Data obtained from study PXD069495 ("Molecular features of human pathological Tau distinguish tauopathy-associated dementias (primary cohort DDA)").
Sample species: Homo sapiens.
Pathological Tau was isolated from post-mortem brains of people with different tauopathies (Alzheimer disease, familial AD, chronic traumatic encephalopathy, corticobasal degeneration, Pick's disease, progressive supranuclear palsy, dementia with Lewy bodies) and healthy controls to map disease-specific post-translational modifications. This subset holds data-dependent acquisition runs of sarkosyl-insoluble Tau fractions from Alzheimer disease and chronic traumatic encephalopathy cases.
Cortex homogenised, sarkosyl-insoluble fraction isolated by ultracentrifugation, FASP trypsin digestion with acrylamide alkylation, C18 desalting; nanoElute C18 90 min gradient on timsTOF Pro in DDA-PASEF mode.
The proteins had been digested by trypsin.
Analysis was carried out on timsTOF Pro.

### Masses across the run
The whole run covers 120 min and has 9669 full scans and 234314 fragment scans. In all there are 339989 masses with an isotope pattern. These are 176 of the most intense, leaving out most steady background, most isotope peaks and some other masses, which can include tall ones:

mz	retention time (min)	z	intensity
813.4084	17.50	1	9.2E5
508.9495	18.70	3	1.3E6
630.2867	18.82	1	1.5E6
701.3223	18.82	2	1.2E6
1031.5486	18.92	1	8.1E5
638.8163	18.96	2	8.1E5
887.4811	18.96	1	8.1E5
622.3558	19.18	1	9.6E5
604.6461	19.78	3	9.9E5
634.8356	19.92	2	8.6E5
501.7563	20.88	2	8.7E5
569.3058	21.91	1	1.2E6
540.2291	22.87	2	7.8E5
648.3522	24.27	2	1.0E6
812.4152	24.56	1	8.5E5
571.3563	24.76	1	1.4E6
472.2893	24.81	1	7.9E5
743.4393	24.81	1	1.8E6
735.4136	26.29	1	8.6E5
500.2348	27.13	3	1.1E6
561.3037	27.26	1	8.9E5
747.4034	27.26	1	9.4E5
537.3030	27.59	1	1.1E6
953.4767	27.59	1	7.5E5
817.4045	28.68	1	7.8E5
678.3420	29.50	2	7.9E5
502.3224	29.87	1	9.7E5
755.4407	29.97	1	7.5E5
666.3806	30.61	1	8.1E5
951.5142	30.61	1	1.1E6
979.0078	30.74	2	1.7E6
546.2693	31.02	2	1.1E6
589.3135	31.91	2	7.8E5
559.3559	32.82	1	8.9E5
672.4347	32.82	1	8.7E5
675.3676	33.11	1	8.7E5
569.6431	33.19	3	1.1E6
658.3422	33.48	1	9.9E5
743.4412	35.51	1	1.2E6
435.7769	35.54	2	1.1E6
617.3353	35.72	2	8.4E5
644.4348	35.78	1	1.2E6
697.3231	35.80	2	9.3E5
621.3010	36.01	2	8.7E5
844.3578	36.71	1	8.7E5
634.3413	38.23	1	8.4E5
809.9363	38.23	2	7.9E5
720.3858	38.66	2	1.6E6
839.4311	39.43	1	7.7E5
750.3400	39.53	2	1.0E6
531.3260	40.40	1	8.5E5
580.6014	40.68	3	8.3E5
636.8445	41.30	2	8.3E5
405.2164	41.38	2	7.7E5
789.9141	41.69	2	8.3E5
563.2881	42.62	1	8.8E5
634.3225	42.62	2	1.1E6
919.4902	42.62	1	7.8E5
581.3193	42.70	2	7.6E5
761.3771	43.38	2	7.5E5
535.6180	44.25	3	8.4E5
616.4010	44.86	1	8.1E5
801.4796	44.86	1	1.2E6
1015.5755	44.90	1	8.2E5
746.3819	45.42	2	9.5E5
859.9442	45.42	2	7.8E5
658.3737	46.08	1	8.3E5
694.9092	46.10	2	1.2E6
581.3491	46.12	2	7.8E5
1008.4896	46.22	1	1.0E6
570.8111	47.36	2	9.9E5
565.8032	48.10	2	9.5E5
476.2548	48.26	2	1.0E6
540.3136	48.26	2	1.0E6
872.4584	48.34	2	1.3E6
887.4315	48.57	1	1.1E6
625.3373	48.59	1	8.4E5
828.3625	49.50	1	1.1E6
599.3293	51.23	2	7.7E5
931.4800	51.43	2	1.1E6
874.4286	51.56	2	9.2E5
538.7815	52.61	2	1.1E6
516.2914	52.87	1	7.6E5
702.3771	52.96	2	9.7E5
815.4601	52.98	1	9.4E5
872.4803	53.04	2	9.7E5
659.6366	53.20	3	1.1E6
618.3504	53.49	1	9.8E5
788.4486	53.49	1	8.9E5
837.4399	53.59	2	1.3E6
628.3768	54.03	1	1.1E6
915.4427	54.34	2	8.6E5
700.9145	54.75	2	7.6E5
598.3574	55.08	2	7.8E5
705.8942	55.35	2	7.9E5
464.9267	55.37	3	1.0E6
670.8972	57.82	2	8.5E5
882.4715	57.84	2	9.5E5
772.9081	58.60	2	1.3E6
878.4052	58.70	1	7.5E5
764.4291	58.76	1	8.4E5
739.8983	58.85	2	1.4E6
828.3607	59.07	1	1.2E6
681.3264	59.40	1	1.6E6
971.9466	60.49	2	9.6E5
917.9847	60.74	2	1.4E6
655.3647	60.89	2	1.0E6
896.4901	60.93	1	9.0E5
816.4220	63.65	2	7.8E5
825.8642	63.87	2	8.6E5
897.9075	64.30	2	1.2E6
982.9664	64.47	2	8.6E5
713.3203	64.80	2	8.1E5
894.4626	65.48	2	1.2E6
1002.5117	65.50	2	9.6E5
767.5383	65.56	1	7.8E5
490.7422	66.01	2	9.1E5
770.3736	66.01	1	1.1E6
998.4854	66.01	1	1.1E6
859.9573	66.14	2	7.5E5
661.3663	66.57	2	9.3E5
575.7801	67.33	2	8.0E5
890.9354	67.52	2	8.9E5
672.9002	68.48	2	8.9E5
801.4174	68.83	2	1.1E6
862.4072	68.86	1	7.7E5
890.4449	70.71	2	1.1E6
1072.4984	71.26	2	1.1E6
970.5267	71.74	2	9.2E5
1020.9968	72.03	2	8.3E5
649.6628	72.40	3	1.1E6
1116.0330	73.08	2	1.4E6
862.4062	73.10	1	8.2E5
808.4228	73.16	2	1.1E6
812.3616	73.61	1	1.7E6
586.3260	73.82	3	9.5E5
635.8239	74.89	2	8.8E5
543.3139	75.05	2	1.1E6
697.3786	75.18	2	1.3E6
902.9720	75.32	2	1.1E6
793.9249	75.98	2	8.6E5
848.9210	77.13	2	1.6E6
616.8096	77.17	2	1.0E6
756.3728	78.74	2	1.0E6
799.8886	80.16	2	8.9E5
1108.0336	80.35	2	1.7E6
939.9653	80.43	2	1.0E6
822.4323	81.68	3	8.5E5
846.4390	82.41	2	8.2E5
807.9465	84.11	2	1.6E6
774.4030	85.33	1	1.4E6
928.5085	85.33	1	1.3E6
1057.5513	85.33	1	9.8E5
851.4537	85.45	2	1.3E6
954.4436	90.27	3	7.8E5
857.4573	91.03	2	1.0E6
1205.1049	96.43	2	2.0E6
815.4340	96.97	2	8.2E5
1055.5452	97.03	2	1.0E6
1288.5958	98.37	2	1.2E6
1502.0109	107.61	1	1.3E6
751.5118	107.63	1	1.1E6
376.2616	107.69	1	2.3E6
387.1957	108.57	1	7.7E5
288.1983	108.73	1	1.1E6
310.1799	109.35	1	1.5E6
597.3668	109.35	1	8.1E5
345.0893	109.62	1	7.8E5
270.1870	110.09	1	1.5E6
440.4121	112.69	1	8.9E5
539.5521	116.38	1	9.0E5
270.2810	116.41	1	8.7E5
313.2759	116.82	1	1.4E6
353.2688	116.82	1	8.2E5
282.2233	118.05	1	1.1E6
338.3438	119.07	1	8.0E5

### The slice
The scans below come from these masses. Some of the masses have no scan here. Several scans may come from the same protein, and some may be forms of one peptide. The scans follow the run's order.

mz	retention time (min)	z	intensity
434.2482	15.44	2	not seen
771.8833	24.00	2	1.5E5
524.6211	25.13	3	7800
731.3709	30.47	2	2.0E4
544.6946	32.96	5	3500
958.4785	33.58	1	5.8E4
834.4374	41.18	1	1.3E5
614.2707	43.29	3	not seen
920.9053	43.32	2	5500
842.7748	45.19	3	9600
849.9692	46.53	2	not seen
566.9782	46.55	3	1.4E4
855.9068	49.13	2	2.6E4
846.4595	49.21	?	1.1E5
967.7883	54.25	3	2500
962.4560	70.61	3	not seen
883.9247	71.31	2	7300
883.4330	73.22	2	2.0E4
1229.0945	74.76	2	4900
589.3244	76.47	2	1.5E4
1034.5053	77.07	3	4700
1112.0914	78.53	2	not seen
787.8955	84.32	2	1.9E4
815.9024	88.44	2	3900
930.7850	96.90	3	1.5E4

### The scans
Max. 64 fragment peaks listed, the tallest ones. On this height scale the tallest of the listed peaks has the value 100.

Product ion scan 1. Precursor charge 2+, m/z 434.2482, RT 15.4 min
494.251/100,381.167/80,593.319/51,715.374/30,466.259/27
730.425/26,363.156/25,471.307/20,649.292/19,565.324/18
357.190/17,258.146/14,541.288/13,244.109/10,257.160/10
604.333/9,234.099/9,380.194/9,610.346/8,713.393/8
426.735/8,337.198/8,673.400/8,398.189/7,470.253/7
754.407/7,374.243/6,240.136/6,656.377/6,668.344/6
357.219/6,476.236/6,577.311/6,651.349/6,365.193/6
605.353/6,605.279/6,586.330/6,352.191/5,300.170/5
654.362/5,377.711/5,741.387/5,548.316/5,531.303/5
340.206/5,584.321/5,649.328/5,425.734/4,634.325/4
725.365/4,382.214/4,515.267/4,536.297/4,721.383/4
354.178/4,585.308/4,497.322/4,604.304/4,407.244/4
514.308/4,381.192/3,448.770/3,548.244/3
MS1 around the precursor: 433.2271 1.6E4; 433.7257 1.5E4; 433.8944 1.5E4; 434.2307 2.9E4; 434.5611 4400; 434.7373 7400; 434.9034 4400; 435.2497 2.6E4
Fragment assignments: y3 (374.243); y5 (673.400); y6 (730.425); b3 (381.167); b4 (494.251); b5 (593.319); b6 (721.383); y2-H2O (257.160); y2-NH3 (258.146); y3-NH3 (357.219); y5-NH3 (656.377); y6-NH3 (713.393); b3-H2O (363.156); b4-H2O (476.236); b6-H2O 2+ (352.191); a4 (466.259); a5 (565.324); p-NH3 2+ (425.734); int. GW (244.109); int. WI (300.170); int. GWI (357.190)
Match: HGWIVQK
Conf.: 99%

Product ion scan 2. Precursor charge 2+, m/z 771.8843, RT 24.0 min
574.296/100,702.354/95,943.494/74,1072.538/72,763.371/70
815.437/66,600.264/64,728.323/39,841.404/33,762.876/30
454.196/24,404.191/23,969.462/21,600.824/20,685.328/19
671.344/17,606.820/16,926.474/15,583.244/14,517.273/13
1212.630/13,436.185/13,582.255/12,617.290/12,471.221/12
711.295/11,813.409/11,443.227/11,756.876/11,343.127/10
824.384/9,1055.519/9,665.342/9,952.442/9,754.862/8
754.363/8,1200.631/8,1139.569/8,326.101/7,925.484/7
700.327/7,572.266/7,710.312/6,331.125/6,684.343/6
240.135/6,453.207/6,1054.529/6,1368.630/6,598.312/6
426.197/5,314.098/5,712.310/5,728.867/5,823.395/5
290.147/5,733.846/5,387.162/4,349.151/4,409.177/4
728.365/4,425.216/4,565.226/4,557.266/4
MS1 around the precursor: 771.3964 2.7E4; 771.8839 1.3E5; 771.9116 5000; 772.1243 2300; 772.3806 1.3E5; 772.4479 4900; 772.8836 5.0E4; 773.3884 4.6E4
Fragment assignments: none
Match: unidentified

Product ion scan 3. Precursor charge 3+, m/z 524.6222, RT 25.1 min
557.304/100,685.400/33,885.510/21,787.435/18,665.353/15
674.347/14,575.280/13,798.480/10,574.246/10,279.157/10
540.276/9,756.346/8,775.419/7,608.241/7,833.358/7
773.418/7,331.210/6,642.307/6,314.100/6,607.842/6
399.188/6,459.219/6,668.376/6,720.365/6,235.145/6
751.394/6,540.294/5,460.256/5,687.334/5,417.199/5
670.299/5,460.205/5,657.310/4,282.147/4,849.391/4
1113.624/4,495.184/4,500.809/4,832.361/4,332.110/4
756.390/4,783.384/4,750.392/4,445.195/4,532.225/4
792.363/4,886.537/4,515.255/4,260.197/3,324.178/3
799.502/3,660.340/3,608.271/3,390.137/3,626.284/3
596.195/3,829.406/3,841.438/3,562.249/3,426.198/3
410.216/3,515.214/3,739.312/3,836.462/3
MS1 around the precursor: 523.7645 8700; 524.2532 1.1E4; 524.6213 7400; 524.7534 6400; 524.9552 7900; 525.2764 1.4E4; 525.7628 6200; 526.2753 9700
Fragment assignments: y3 (331.210); y4 (460.256); y5 (557.304); y5 2+ (279.157); y6 (685.400); y7 (798.480); y8 (885.510); y10 (1113.624); y11 2+ (607.842); y12 2+ (665.353); b4 (459.219); b5 (574.246); b6 (687.334); y5-NH3 (540.276); y6-NH3 (668.376); b6-NH3 (670.299); b7-H2O (756.346); int. DTD-H2O (314.100); int. DTD (332.110); int. TDIS (417.199); int. DTDI (445.195); int. KDTD (460.205)
Match: NKDTDISIKPEGVR
Conf.: 99%

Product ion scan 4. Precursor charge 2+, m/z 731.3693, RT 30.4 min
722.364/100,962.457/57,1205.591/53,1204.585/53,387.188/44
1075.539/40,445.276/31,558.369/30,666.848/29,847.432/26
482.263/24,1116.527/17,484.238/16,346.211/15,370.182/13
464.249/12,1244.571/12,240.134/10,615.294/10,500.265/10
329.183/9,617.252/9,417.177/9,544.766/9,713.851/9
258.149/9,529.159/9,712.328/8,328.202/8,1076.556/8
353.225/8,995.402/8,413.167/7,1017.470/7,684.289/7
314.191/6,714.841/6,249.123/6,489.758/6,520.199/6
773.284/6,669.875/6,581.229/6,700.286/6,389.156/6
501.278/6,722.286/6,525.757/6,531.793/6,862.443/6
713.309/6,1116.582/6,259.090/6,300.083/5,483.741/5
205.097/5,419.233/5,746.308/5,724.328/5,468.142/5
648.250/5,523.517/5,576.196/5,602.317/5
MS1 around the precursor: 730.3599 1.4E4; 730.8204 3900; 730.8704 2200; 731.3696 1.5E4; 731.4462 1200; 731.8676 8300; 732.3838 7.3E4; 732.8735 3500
Fragment assignments: y3 (346.211); y4 (445.276); y5 (558.369); y7 (847.432); y8 (962.457); y9 (1075.539); y10 (1204.585); y11 2+ (666.848); b2 (258.149); b3 (387.188); b4 (500.265); b5 (615.294); b8 (1017.470); b9 (1116.527); b10 (1244.571); y3-NH3 (329.183); b2-H2O (240.134); b4-H2O (482.263); b6-H2O (712.328); b6-NH3 (713.309); p-H2O 2+ (722.364); y10 13C (1205.591)
Match: EKEIDDC[Propionamide]LVQAK
Conf.: 99%

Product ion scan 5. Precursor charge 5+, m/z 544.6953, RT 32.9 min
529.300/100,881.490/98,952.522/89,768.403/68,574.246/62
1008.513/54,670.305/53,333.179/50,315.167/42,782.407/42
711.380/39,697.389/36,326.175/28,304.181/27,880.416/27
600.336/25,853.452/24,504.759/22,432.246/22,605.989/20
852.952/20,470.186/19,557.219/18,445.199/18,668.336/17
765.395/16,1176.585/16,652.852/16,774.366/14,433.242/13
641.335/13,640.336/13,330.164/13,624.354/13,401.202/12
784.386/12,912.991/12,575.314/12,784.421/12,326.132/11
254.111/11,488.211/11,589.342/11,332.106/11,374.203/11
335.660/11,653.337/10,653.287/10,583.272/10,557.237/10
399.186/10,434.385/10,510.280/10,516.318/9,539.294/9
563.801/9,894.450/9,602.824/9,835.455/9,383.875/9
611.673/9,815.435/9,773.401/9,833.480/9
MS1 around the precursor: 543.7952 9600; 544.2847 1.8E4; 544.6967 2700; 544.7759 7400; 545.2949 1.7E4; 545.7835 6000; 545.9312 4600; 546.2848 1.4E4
Fragment assignments: y3 (333.179); y4 (432.246); y5 (529.300); y6 (600.336); y7 (697.389); y16 2+ (852.952); y17 3+ (611.673); b5 (574.246); b7 (774.366); y3-H2O (315.167); y10-H2O 2+ (510.280); y12-H2O 2+ (652.852); b5-NH3 (557.219); b6-NH3 (670.305); b6-NH3 2+ (335.660); int. PVE (326.175); int. TDI (330.164); int. PEGVR (539.294); int. PEGVRE (668.336); y16 2+ 13C (853.452)
Match: NKDTDISIKPEGVREPDKPAPVEGK
Conf.: 90%

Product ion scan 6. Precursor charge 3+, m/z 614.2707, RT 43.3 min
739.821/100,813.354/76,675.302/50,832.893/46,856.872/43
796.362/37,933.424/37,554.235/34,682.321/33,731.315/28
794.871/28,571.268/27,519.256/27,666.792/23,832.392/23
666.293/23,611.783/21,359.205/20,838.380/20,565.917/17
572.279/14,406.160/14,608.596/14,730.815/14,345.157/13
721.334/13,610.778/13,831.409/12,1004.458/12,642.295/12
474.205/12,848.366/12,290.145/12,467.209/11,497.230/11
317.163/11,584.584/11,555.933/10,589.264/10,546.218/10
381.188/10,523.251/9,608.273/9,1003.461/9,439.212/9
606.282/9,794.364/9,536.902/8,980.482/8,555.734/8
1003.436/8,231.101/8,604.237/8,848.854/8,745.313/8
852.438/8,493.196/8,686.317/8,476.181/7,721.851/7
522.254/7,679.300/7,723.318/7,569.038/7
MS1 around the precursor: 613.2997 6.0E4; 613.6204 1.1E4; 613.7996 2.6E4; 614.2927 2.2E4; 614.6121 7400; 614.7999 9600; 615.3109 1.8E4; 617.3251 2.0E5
Fragment assignments: y2 (290.145); y4 (519.256); y5 (682.321); y6 (796.362); y7 (933.424); y7 2+ (467.209); y8 2+ (554.235); y9 2+ (610.778); y10 2+ (675.302); y11 2+ (739.821); y12 2+ (813.354); y13 2+ (856.872); y10-H2O 2+ (666.293); y10-NH3 2+ (666.792); y11-H2O 2+ (730.815); y11-NH3 2+ (731.315); y13-NH3 2+ (848.366); b4-H2O (345.157); b5-H2O (474.205); p-H2O 3+ (608.273); p-NH3 3+ (608.596); int. FEE (406.160); int. SFEE (493.196)
Match: GASFEELC[Propionamide]HNYTQDR
Conf.: 99%

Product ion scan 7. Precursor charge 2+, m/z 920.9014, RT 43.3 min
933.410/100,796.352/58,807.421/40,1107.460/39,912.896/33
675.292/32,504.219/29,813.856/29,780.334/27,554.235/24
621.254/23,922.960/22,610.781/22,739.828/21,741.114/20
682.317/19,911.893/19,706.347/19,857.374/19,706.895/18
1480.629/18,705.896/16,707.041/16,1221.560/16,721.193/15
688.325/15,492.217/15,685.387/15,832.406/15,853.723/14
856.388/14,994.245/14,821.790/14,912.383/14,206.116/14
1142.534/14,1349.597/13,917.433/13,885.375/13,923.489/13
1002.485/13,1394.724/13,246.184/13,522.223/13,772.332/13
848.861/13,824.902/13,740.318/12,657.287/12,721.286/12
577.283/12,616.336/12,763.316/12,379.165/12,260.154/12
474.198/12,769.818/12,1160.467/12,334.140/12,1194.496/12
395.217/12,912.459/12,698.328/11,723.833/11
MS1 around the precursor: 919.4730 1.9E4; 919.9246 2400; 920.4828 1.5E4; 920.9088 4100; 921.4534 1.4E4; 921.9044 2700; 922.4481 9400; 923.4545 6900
Same neutral mass as scan 6, at another charge and at about the same time. The peaks in common include that scan's y5, y6, y7, y8 2+, y9 2+, y10 2+ and y11 2+.
Fragment assignments: y5 (682.317); y6 (796.352); y7 (933.410); y8 (1107.460); y8 2+ (554.235); y9 2+ (610.781); y10 (1349.597); y10 2+ (675.292); y11 2+ (739.828); b5 (492.217); b6 (621.254); b5-H2O (474.198); p-H2O 2+ (911.893); p-NH3 2+ (912.383); int. NYT (379.165)
Match: GASFEELC[Propionamide]HNYTQDR
Conf.: 99%

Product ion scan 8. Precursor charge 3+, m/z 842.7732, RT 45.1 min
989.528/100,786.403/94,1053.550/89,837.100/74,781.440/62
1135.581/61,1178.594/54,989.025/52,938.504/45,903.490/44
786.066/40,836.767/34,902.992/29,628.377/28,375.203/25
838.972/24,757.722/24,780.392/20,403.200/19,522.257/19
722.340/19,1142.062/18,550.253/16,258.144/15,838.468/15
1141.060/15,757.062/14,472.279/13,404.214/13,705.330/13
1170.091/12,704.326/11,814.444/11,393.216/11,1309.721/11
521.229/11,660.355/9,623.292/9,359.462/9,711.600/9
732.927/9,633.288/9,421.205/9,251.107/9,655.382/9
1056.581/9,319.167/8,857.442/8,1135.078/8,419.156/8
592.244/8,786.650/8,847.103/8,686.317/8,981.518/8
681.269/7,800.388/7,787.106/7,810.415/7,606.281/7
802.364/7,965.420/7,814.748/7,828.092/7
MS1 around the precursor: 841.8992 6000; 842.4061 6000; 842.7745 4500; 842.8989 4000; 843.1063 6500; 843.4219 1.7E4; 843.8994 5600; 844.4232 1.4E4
Fragment assignments: y4 (472.279); y5 (628.377); y7 (814.444); y13 2+ (732.927); y14 2+ (781.440); y15 2+ (838.468); y16 2+ (902.992); y17 2+ (938.504); y18 2+ (989.025); y19 2+ (1053.550); y20 2+ (1135.078); y20 3+ (757.062); y21 2+ (1178.594); y21 3+ (786.066); b3 (258.144); b4 (421.205); b5 (550.253); b7 (722.340); b9 (965.420); b15 2+ (800.388); b21 2+ (1141.060); y21-NH3 2+ (1170.091); b4-H2O (403.200); b6-H2O (633.288); b7-H2O (704.326); a4 (393.216); a5 (522.257); p-H2O 3+ (836.767); p-NH3 3+ (837.100); y21 3+ 13C (786.403); y15 2+ 13C (838.972); y16 2+ 13C (903.490); y18 2+ 13C (989.528)
Match: GLSYETAENPRPVGQLADRPEVK
Conf.: 99%

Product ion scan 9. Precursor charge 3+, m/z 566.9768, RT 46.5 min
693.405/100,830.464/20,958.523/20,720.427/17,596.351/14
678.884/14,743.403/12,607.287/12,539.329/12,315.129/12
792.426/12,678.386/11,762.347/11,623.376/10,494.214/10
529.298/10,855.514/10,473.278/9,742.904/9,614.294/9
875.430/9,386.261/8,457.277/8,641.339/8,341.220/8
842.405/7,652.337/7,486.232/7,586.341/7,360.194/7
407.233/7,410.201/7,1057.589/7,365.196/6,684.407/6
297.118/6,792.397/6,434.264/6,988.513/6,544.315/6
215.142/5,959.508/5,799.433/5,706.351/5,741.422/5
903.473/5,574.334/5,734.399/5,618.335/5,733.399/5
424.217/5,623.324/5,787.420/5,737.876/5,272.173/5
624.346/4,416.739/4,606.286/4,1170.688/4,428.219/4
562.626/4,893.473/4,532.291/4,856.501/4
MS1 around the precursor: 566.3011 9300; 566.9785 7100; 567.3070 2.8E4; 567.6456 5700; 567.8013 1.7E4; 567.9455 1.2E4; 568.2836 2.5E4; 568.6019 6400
Fragment assignments: y2 (272.173); y5 (539.329); y6 (596.351); y7 (693.405); y8 (830.464); y9 (958.523); y10 (1057.589); y10 2+ (529.298); y11 (1170.688); y13 2+ (678.386); y14 2+ (742.904); y15 2+ (799.433); b2 (215.142); b7 (741.422); y14-NH3 2+ (734.399); b6-H2O (624.346); b9-H2O (988.513); int. EGQ-H2O (297.118); int. EGQ (315.129); int. QLV (341.220); int. VQH (365.196); y13 2+ 13C (678.884); y14 2+ 13C (743.403)
Match: TLEGQLVQHPGPGIPR
Conf.: 99%

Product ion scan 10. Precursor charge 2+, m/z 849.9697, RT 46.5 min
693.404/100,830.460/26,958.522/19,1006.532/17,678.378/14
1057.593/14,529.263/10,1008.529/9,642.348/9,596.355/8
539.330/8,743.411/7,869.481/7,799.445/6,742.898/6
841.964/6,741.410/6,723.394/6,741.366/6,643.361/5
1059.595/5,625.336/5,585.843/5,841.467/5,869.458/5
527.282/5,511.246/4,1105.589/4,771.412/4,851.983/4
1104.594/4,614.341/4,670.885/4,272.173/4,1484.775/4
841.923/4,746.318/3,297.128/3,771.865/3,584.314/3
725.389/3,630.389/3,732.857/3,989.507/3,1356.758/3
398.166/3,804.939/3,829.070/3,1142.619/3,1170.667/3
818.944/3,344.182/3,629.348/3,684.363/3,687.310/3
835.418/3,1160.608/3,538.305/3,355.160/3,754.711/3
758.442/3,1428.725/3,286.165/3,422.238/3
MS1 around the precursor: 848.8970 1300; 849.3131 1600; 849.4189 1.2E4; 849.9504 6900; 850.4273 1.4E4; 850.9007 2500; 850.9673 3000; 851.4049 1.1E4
The same neutral mass as scan 9, at another charge and at about the same time. Recurring here: scan 9's y7, y8, y9, y10, y11, y13 2+, y14 2+ and y15 2+.
Fragment assignments: y2 (272.173); y5 (539.330); y6 (596.355); y7 (693.404); y8 (830.460); y9 (958.522); y10 (1057.593); y11 (1170.667); y11 2+ (585.843); y13 2+ (678.378); y14 (1484.775); y14 2+ (742.898); y15 2+ (799.445); b3 (344.182); b5 (529.263); b6 (642.348); b7 (741.410); b8 (869.481); b9 (1006.532); b11 (1160.608); b5-H2O (511.246); b7-H2O (723.394); b9-NH3 (989.507); p-NH3 2+ (841.467); int. PGPGI (422.238); p-NH3 2+ 13C (841.964)
Match: TLEGQLVQHPGPGIPR
Conf.: 99%

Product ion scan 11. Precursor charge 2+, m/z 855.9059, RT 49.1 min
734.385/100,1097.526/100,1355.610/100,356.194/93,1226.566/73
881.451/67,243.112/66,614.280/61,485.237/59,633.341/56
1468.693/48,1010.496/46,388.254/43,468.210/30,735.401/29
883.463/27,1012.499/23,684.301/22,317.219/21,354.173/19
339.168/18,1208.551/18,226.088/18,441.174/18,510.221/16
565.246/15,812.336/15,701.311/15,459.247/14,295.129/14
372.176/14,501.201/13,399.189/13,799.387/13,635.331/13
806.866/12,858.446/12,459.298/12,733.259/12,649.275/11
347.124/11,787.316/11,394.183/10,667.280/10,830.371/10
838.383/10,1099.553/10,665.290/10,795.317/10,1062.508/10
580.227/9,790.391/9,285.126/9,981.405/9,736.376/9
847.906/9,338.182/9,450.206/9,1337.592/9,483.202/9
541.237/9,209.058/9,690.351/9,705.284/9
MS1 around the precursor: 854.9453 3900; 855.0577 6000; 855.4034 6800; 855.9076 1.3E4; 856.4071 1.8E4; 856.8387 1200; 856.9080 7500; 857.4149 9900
Fragment assignments: y3 (317.219); y4 (388.254); y5 (459.298); y6 (633.341); y7 (734.385); y8 (881.451); y9 (1010.496); y10 (1097.526); y11 (1226.566); y12 (1355.610); y13 (1468.693); b2 (243.112); b3 (356.194); b4 (485.237); b5 (614.280); b6 (701.311); y11-H2O (1208.551); y12-H2O (1337.592); b3-H2O (338.182); b3-NH3 (339.168); b4-NH3 (468.210); b7-H2O (812.336); int. LEE (372.176)
Match: NQLEESEFTC[Propionamide]AAAVK
Conf.: 99%

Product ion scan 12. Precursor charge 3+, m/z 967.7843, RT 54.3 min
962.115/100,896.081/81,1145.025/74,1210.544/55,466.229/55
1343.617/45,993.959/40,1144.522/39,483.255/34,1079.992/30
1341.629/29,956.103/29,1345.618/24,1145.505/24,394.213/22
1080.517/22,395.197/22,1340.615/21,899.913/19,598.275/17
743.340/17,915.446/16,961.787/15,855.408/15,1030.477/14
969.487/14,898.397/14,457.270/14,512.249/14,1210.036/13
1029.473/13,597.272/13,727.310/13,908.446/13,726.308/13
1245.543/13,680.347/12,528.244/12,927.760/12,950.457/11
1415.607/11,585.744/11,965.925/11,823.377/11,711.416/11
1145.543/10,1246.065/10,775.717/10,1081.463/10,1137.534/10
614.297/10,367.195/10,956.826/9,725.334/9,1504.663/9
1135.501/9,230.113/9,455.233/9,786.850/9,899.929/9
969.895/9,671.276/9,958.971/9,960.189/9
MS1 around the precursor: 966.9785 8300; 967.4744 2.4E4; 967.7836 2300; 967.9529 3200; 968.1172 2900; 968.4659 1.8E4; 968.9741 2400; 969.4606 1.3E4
Fragment assignments: y8 (908.446); y13 (1415.607); y18 2+ (899.913); y20 2+ (993.959); y21 2+ (1029.473); y22 2+ (1079.992); y23 2+ (1144.522); y24 2+ (1210.036); y25 2+ (1245.543); y27 2+ (1343.617); y27 3+ (896.081); b5 (483.255); b6 (614.297); b7 (743.340); y23-H2O 2+ (1135.501); b4-H2O (394.213); b4-NH3 (395.197); b5-NH3 (466.229); b6-NH3 (597.272); b7-H2O (725.334); b7-NH3 (726.308); b9-NH3 (898.397); p-H2O 3+ (961.787); p-NH3 3+ (962.115); int. PVAME (528.244); y23 2+ 13C (1145.025)
Match: QSPVAMETASTGVAGVSSAM[Oxidation]DHTFSTTSK
Conf.: 90%

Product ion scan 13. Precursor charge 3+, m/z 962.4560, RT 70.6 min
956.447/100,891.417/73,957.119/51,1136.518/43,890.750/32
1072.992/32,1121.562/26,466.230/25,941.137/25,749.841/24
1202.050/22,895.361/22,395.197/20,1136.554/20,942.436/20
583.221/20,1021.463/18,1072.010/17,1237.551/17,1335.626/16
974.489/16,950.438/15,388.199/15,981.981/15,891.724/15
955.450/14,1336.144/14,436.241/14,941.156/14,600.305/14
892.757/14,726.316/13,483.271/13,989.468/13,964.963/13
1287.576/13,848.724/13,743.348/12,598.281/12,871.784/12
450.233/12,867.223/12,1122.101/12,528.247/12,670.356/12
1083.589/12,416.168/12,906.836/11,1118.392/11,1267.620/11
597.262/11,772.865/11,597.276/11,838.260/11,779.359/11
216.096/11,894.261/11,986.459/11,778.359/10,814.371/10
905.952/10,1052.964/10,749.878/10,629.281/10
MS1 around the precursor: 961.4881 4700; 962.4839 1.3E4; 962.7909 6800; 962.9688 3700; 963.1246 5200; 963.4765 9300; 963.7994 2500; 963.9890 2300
Against scan 12, the neutral mass is about 15.98 Da lighter. Shared peaks include scan 12's b7. Shifted by that mass, divided by the ion's charge: scan 12's y21 2+ to 1021.463, y22 2+ to 1072.010, y23 2+ to 1136.518, y24 2+ to 1202.050, y25 2+ to 1237.551.
Fragment assignments: y4 (436.241); y14 2+ (749.841); y15 2+ (778.359); y19 2+ (942.436); y21 2+ (1021.463); y22 2+ (1072.010); y23 2+ (1136.518); y24 2+ (1202.050); y25 2+ (1237.551); y27 2+ (1335.626); y27 3+ (890.750); b2 (216.096); b7 (743.348); y8-NH3 (891.417); b4-NH3 (395.197); b5-NH3 (466.230); b6-NH3 (597.276); b7-NH3 (726.316); p-H2O 3+ (956.447); int. PVAME (528.247)
Match: QSPVAMETASTGVAGVSSAMDHTFSTTSK
Conf.: 90%

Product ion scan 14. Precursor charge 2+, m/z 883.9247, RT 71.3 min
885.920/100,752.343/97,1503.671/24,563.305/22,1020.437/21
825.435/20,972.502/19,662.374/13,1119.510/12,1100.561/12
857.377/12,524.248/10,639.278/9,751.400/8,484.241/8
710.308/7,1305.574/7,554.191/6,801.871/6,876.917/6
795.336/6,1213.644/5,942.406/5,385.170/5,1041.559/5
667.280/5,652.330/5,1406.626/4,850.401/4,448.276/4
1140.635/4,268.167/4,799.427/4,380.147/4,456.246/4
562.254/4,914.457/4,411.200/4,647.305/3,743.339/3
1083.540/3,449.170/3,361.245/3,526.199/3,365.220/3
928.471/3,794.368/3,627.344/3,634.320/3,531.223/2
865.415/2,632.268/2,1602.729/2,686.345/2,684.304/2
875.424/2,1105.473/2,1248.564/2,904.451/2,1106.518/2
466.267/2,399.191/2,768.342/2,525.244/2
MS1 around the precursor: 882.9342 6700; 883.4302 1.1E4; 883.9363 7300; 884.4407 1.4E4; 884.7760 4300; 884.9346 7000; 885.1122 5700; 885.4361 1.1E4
Fragment assignments: y3 (361.245); y4 (448.276); y5 (563.305); y6 (662.374); y7 (825.435); y8 (972.502); y9 (1100.561); y10 (1213.644); b3 (380.147); b4 (554.191); b5 (667.280); b6 (795.336); b7 (942.406); b8 (1105.473); y9-NH3 (1083.540); y12-NH3 2+ (743.339); b13-H2O (1602.729); a4 (526.199); a5 (639.278); int. DC[Propionamide]LQ (531.223)
Match: YTDC[Propionamide]LQFYVN[Deamidated]STLK
Conf.: 99%

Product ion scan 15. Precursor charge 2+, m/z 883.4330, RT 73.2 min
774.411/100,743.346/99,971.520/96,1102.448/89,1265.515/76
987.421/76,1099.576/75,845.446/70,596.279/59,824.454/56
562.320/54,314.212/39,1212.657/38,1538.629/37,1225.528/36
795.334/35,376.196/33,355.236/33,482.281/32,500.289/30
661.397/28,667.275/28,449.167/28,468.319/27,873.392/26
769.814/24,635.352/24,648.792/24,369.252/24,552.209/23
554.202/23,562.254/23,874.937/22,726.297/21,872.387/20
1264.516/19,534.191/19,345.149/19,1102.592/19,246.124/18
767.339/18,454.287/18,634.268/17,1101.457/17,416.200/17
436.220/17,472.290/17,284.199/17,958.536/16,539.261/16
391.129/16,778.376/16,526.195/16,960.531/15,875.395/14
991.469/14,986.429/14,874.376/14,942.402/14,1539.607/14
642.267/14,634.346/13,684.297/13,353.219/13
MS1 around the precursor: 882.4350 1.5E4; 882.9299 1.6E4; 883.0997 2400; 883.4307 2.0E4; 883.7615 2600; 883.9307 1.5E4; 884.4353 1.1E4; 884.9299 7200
Against scan 14, the neutral mass is about 0.98 Da lighter. The peaks in common include that scan's b5, b6 and b7. Shifted by that mass: scan 14's y5 to 562.320, y6 to 661.397, y7 to 824.454, y8 to 971.520, y9 to 1099.576.
Fragment assignments: y5 (562.320); y6 (661.397); y7 (824.454); y8 (971.520); y9 (1099.576); y10 (1212.657); b5 (667.275); b6 (795.334); b7 (942.402); a6 (767.339); int. TDC[Propionamide] (391.129)
Match: YTDC[Propionamide]LQFYVNSTLK
Conf.: 90%
Likely co-fragmented peptide: LISWYDNEFGYSNR (2+, m/z 882.41): y3 (376.196); b4 (500.289); y4 (539.261); y5 (596.279); y6 (743.346); b6 (778.376); y7 (872.387); y8 (986.429); y9 (1101.457); y10 (1264.516)

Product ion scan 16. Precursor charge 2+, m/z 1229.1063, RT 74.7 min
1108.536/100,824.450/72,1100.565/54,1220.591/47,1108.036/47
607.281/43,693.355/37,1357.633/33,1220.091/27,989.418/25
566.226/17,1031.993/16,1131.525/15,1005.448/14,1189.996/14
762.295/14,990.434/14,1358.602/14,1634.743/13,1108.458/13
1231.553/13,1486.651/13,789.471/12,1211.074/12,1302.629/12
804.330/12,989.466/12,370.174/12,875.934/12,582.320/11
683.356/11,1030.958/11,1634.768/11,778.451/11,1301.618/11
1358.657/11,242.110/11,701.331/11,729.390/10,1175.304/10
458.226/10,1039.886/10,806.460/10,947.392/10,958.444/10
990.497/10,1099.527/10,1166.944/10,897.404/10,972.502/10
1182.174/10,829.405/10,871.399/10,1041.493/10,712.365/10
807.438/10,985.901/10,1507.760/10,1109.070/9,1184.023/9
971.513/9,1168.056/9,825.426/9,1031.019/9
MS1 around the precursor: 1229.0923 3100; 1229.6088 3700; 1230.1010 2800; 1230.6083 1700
Fragment assignments: y8 (989.418); y12 (1357.633); y13 (1486.651); y20 2+ (1108.036); b8 (824.450); b9 (971.513); b10 (1100.565); y20-NH3 2+ (1099.527); b7-H2O (693.355); b8-NH3 (807.438); b15-H2O (1507.760); p-H2O 2+ (1220.091); p-NH3 2+ (1220.591); int. PGSQ (370.174); int. PGSQVI (582.320); y20 2+ 13C (1108.536)
Match: ELPGSQVIFEGPTLGQQEDQER
Conf.: 60%

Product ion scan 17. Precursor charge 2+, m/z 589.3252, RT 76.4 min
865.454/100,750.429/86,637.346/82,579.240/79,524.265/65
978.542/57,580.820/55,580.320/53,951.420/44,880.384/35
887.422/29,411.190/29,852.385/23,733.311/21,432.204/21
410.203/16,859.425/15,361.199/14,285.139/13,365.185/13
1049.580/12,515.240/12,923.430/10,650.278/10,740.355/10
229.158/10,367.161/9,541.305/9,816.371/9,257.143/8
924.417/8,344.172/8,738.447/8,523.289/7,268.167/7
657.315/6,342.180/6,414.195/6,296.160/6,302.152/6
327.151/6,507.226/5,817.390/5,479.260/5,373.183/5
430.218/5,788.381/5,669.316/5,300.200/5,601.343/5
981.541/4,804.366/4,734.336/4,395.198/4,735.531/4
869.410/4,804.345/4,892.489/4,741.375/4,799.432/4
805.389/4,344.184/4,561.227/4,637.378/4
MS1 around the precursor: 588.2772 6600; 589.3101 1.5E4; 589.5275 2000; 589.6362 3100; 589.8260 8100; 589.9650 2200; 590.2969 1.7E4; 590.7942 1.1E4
Fragment assignments: y2 (361.199); y3 (524.265); y4 (637.346); y5 (750.429); y6 (865.454); y7 (978.542); y8 (1049.580); b5 (541.305); y2-NH3 (344.172); b3-NH3 (296.160); b4-H2O (410.203); b4-NH3 (411.190); b5-H2O (523.289); b7-H2O (799.432); p-H2O 2+ (580.320); p-H2O 2+ 13C (580.820)
Match: QAIDLLYWR
Conf.: 99%

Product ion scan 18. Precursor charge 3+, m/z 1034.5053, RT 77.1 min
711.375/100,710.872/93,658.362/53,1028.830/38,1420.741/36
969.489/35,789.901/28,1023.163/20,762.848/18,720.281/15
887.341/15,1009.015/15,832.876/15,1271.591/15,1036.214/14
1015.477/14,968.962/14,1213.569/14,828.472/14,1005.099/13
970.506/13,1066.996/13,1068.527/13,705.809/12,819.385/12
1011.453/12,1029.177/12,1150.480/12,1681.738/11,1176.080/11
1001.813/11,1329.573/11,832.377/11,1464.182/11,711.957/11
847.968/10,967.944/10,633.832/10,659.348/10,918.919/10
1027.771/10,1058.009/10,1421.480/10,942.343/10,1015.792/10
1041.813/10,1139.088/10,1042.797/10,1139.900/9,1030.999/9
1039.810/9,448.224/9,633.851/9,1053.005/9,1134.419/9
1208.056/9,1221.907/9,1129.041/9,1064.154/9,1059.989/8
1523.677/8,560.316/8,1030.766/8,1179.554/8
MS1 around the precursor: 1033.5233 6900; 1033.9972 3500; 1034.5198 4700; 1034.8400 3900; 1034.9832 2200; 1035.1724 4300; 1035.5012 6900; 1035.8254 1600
Fragment assignments: y6 (658.362); y9 (969.489); y12 2+ (633.832); y14 (1420.741); y14 2+ (710.872); y16 2+ (789.901); b13 2+ (705.809); b14 (1523.677); b16 (1681.738); b21 2+ (1066.996); b29 2+ (1464.182); b16-H2O 2+ (832.377); b16-NH3 2+ (832.876); b21-H2O 2+ (1058.009); b24-H2O 2+ (1213.569); p-NH3 3+ (1028.830); y14 2+ 13C (711.375)
Match: EN[Deamidated]GHVTISESPEELGTPGPSLPDVPGIESR
Conf.: 45%

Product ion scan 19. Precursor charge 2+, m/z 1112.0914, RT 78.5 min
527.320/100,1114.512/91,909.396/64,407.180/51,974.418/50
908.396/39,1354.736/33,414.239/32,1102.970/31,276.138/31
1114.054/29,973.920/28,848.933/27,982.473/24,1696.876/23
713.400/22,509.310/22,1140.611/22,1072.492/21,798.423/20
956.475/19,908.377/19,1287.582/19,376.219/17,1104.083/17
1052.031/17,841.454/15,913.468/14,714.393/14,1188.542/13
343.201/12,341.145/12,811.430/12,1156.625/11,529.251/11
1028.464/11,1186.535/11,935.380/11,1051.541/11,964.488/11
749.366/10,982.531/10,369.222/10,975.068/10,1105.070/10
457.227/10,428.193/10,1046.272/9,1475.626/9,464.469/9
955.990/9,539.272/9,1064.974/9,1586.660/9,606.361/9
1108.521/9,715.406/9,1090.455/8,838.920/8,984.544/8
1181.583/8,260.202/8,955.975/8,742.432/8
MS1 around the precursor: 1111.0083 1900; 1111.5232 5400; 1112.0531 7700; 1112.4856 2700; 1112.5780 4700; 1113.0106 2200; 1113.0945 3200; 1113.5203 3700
Fragment assignments: y7 (713.400); y8 (841.454); y9 (956.475); y11 (1140.611); y13 (1354.736); y16 (1696.876); y16 2+ (848.933); b5 (527.320); b7 (798.423); b9 (982.531); y10-H2O (1051.541); b5-H2O (509.310); b6-H2O (606.361); int. LTQ (343.201); int. ALTQ (414.239)
Match: LALTQPC[Propionamide]ALTALDQGPSPSLR
Conf.: 90%

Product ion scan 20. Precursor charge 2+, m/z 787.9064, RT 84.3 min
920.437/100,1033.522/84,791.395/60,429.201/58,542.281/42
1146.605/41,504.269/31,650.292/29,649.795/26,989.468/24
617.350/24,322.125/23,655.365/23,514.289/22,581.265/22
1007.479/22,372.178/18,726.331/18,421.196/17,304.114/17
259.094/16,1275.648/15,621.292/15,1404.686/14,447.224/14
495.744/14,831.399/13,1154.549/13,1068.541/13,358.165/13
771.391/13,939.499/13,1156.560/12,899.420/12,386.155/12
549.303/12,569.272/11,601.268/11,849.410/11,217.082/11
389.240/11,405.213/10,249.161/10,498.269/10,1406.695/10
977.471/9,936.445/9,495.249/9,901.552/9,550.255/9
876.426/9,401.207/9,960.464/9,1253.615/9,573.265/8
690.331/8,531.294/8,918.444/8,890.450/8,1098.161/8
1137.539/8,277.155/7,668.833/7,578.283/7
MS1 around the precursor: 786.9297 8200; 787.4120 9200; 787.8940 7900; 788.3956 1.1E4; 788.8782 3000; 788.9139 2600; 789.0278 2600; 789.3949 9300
Fragment assignments: y3 (389.240); y4 (504.269); y5 (617.350); y6 (791.395); y7 (920.437); y8 (1033.522); y9 (1146.605); y10 (1275.648); y11 (1404.686); b4 (429.201); b5 (542.281); b6 (655.365); a5 (514.289); int. EE (259.094); int. EEL (372.178)
Match: AVEELLEC[Propionamide]LDLEK
Conf.: 99%

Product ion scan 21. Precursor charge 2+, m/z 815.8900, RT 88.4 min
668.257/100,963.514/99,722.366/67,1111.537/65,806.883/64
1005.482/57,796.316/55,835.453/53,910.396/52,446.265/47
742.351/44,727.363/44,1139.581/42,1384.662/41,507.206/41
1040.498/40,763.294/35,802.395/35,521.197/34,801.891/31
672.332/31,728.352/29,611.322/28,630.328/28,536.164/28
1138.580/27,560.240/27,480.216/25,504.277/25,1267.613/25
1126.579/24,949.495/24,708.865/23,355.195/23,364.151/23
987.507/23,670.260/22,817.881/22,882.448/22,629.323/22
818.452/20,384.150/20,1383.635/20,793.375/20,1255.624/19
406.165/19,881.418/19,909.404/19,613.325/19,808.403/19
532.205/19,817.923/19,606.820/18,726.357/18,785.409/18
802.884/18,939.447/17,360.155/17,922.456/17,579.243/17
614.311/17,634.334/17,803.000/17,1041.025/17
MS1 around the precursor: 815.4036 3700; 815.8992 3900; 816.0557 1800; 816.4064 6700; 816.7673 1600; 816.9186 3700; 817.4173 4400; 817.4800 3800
Fragment assignments: none
Match: no peptide assigned

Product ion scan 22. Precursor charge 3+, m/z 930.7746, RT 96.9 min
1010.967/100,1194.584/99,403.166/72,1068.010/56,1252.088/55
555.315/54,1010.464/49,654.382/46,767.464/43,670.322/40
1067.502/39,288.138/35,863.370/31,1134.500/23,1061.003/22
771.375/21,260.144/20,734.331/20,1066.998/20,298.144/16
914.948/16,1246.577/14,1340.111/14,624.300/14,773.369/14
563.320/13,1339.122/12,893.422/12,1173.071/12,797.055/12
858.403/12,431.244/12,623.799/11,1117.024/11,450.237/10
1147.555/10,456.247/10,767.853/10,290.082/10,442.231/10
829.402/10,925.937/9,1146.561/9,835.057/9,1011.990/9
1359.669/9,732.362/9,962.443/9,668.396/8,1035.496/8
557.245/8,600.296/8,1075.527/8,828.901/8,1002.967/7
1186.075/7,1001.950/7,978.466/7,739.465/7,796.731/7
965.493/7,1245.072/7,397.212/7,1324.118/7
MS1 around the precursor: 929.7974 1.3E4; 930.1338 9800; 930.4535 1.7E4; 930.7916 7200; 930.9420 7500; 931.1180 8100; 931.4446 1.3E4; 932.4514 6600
Fragment assignments: y3 (431.244); y6 (734.331); y7 (863.370); y8 (962.443); y9 (1075.527); y11 (1246.577); y11 2+ (623.799); y12 (1359.669); y15 2+ (828.901); y16 2+ (893.422); y18 2+ (1010.464); y19 2+ (1061.003); y22 2+ (1194.584); y23 2+ (1252.088); y24 2+ (1339.122); b2 (288.138); b3 (403.166); b5 (557.245); b6 (670.322); b7 (771.375); b8 (858.403); b10 (1134.500); y18-NH3 2+ (1001.950); y22-NH3 2+ (1186.075); a2 (260.144); int. C[Propionamide]D (290.082); int. NLVE (456.247); y11 2+ 13C (624.300); y15 2+ 13C (829.402); y18 2+ 13C (1010.967)
Match: IC[Propionamide]DPGLTSFEPEALGNLVEGMDFHK
Conf.: 99%
Likely co-fragmented peptide: AGDVVLVIPFQNPEEQDEGWLM[Oxidation]GVK (3+, m/z 929.46): b5 (442.231); y4 (450.237); b6 (555.315); y5 (563.320); b7 (654.382); b8 (767.464)

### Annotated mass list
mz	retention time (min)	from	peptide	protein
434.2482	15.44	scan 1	HGWIVQK	GLTP
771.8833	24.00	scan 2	not assigned	-
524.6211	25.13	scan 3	NKDTDISIKPEGVR	RTN1
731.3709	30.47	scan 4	EKEIDDC[Propionamide]LVQAK	REEP1
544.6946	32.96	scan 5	NKDTDISIKPEGVREPDKPAPVEGK	RTN1
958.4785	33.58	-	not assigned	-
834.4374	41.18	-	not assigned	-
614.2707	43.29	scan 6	GASFEELC[Propionamide]HNYTQDR	MYO18A
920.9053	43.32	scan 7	GASFEELC[Propionamide]HNYTQDR	MYO18A
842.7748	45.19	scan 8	GLSYETAENPRPVGQLADRPEVK	RTN1
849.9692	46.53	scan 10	TLEGQLVQHPGPGIPR	MYO18A
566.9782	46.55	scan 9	TLEGQLVQHPGPGIPR	MYO18A
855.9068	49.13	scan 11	NQLEESEFTC[Propionamide]AAAVK	MYO18A
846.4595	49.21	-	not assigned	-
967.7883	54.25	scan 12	QSPVAMETASTGVAGVSSAM[Oxidation]DHTFSTTSK	RTN1
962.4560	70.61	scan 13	QSPVAMETASTGVAGVSSAMDHTFSTTSK	RTN1
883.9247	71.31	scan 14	YTDC[Propionamide]LQFYVN[Deamidated]STLK	RTN1
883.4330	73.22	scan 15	YTDC[Propionamide]LQFYVNSTLK	RTN1
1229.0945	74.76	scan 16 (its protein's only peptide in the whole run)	ELPGSQVIFEGPTLGQQEDQER (uncertain)	SLC13A5, if the peptide is right (rests on one peptide)
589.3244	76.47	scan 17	QAIDLLYWR	a variant or close relative of RTN1
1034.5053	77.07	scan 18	EN[Deamidated]GHVTISESPEELGTPGPSLPDVPGIESR (only a guess)	RTN1, if the peptide is right
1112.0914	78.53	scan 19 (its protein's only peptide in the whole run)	LALTQPC[Propionamide]ALTALDQGPSPSLR	SHC2 (rests on one peptide)
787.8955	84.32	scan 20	AVEELLEC[Propionamide]LDLEK	MYO18A
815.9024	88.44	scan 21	not assigned	-
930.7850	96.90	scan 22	IC[Propionamide]DPGLTSFEPEALGNLVEGMDFHK	CAMK2G

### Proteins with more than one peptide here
- Scans 3, 5, 8, 12, 13, 14, 15 and 17: 6 peptides of Reticulon-1 (RTN1, Q16799) or of its close relatives. Scan 18 may belong here too.
- Scans 6, 7, 9, 10, 11 and 20: 4 peptides of Unconventional myosin-XVIIIa (MYO18A, Q92614). These scans cover residues 171-186, 804-818, 1148-1160 and 1690-1704 of its 2054 residues.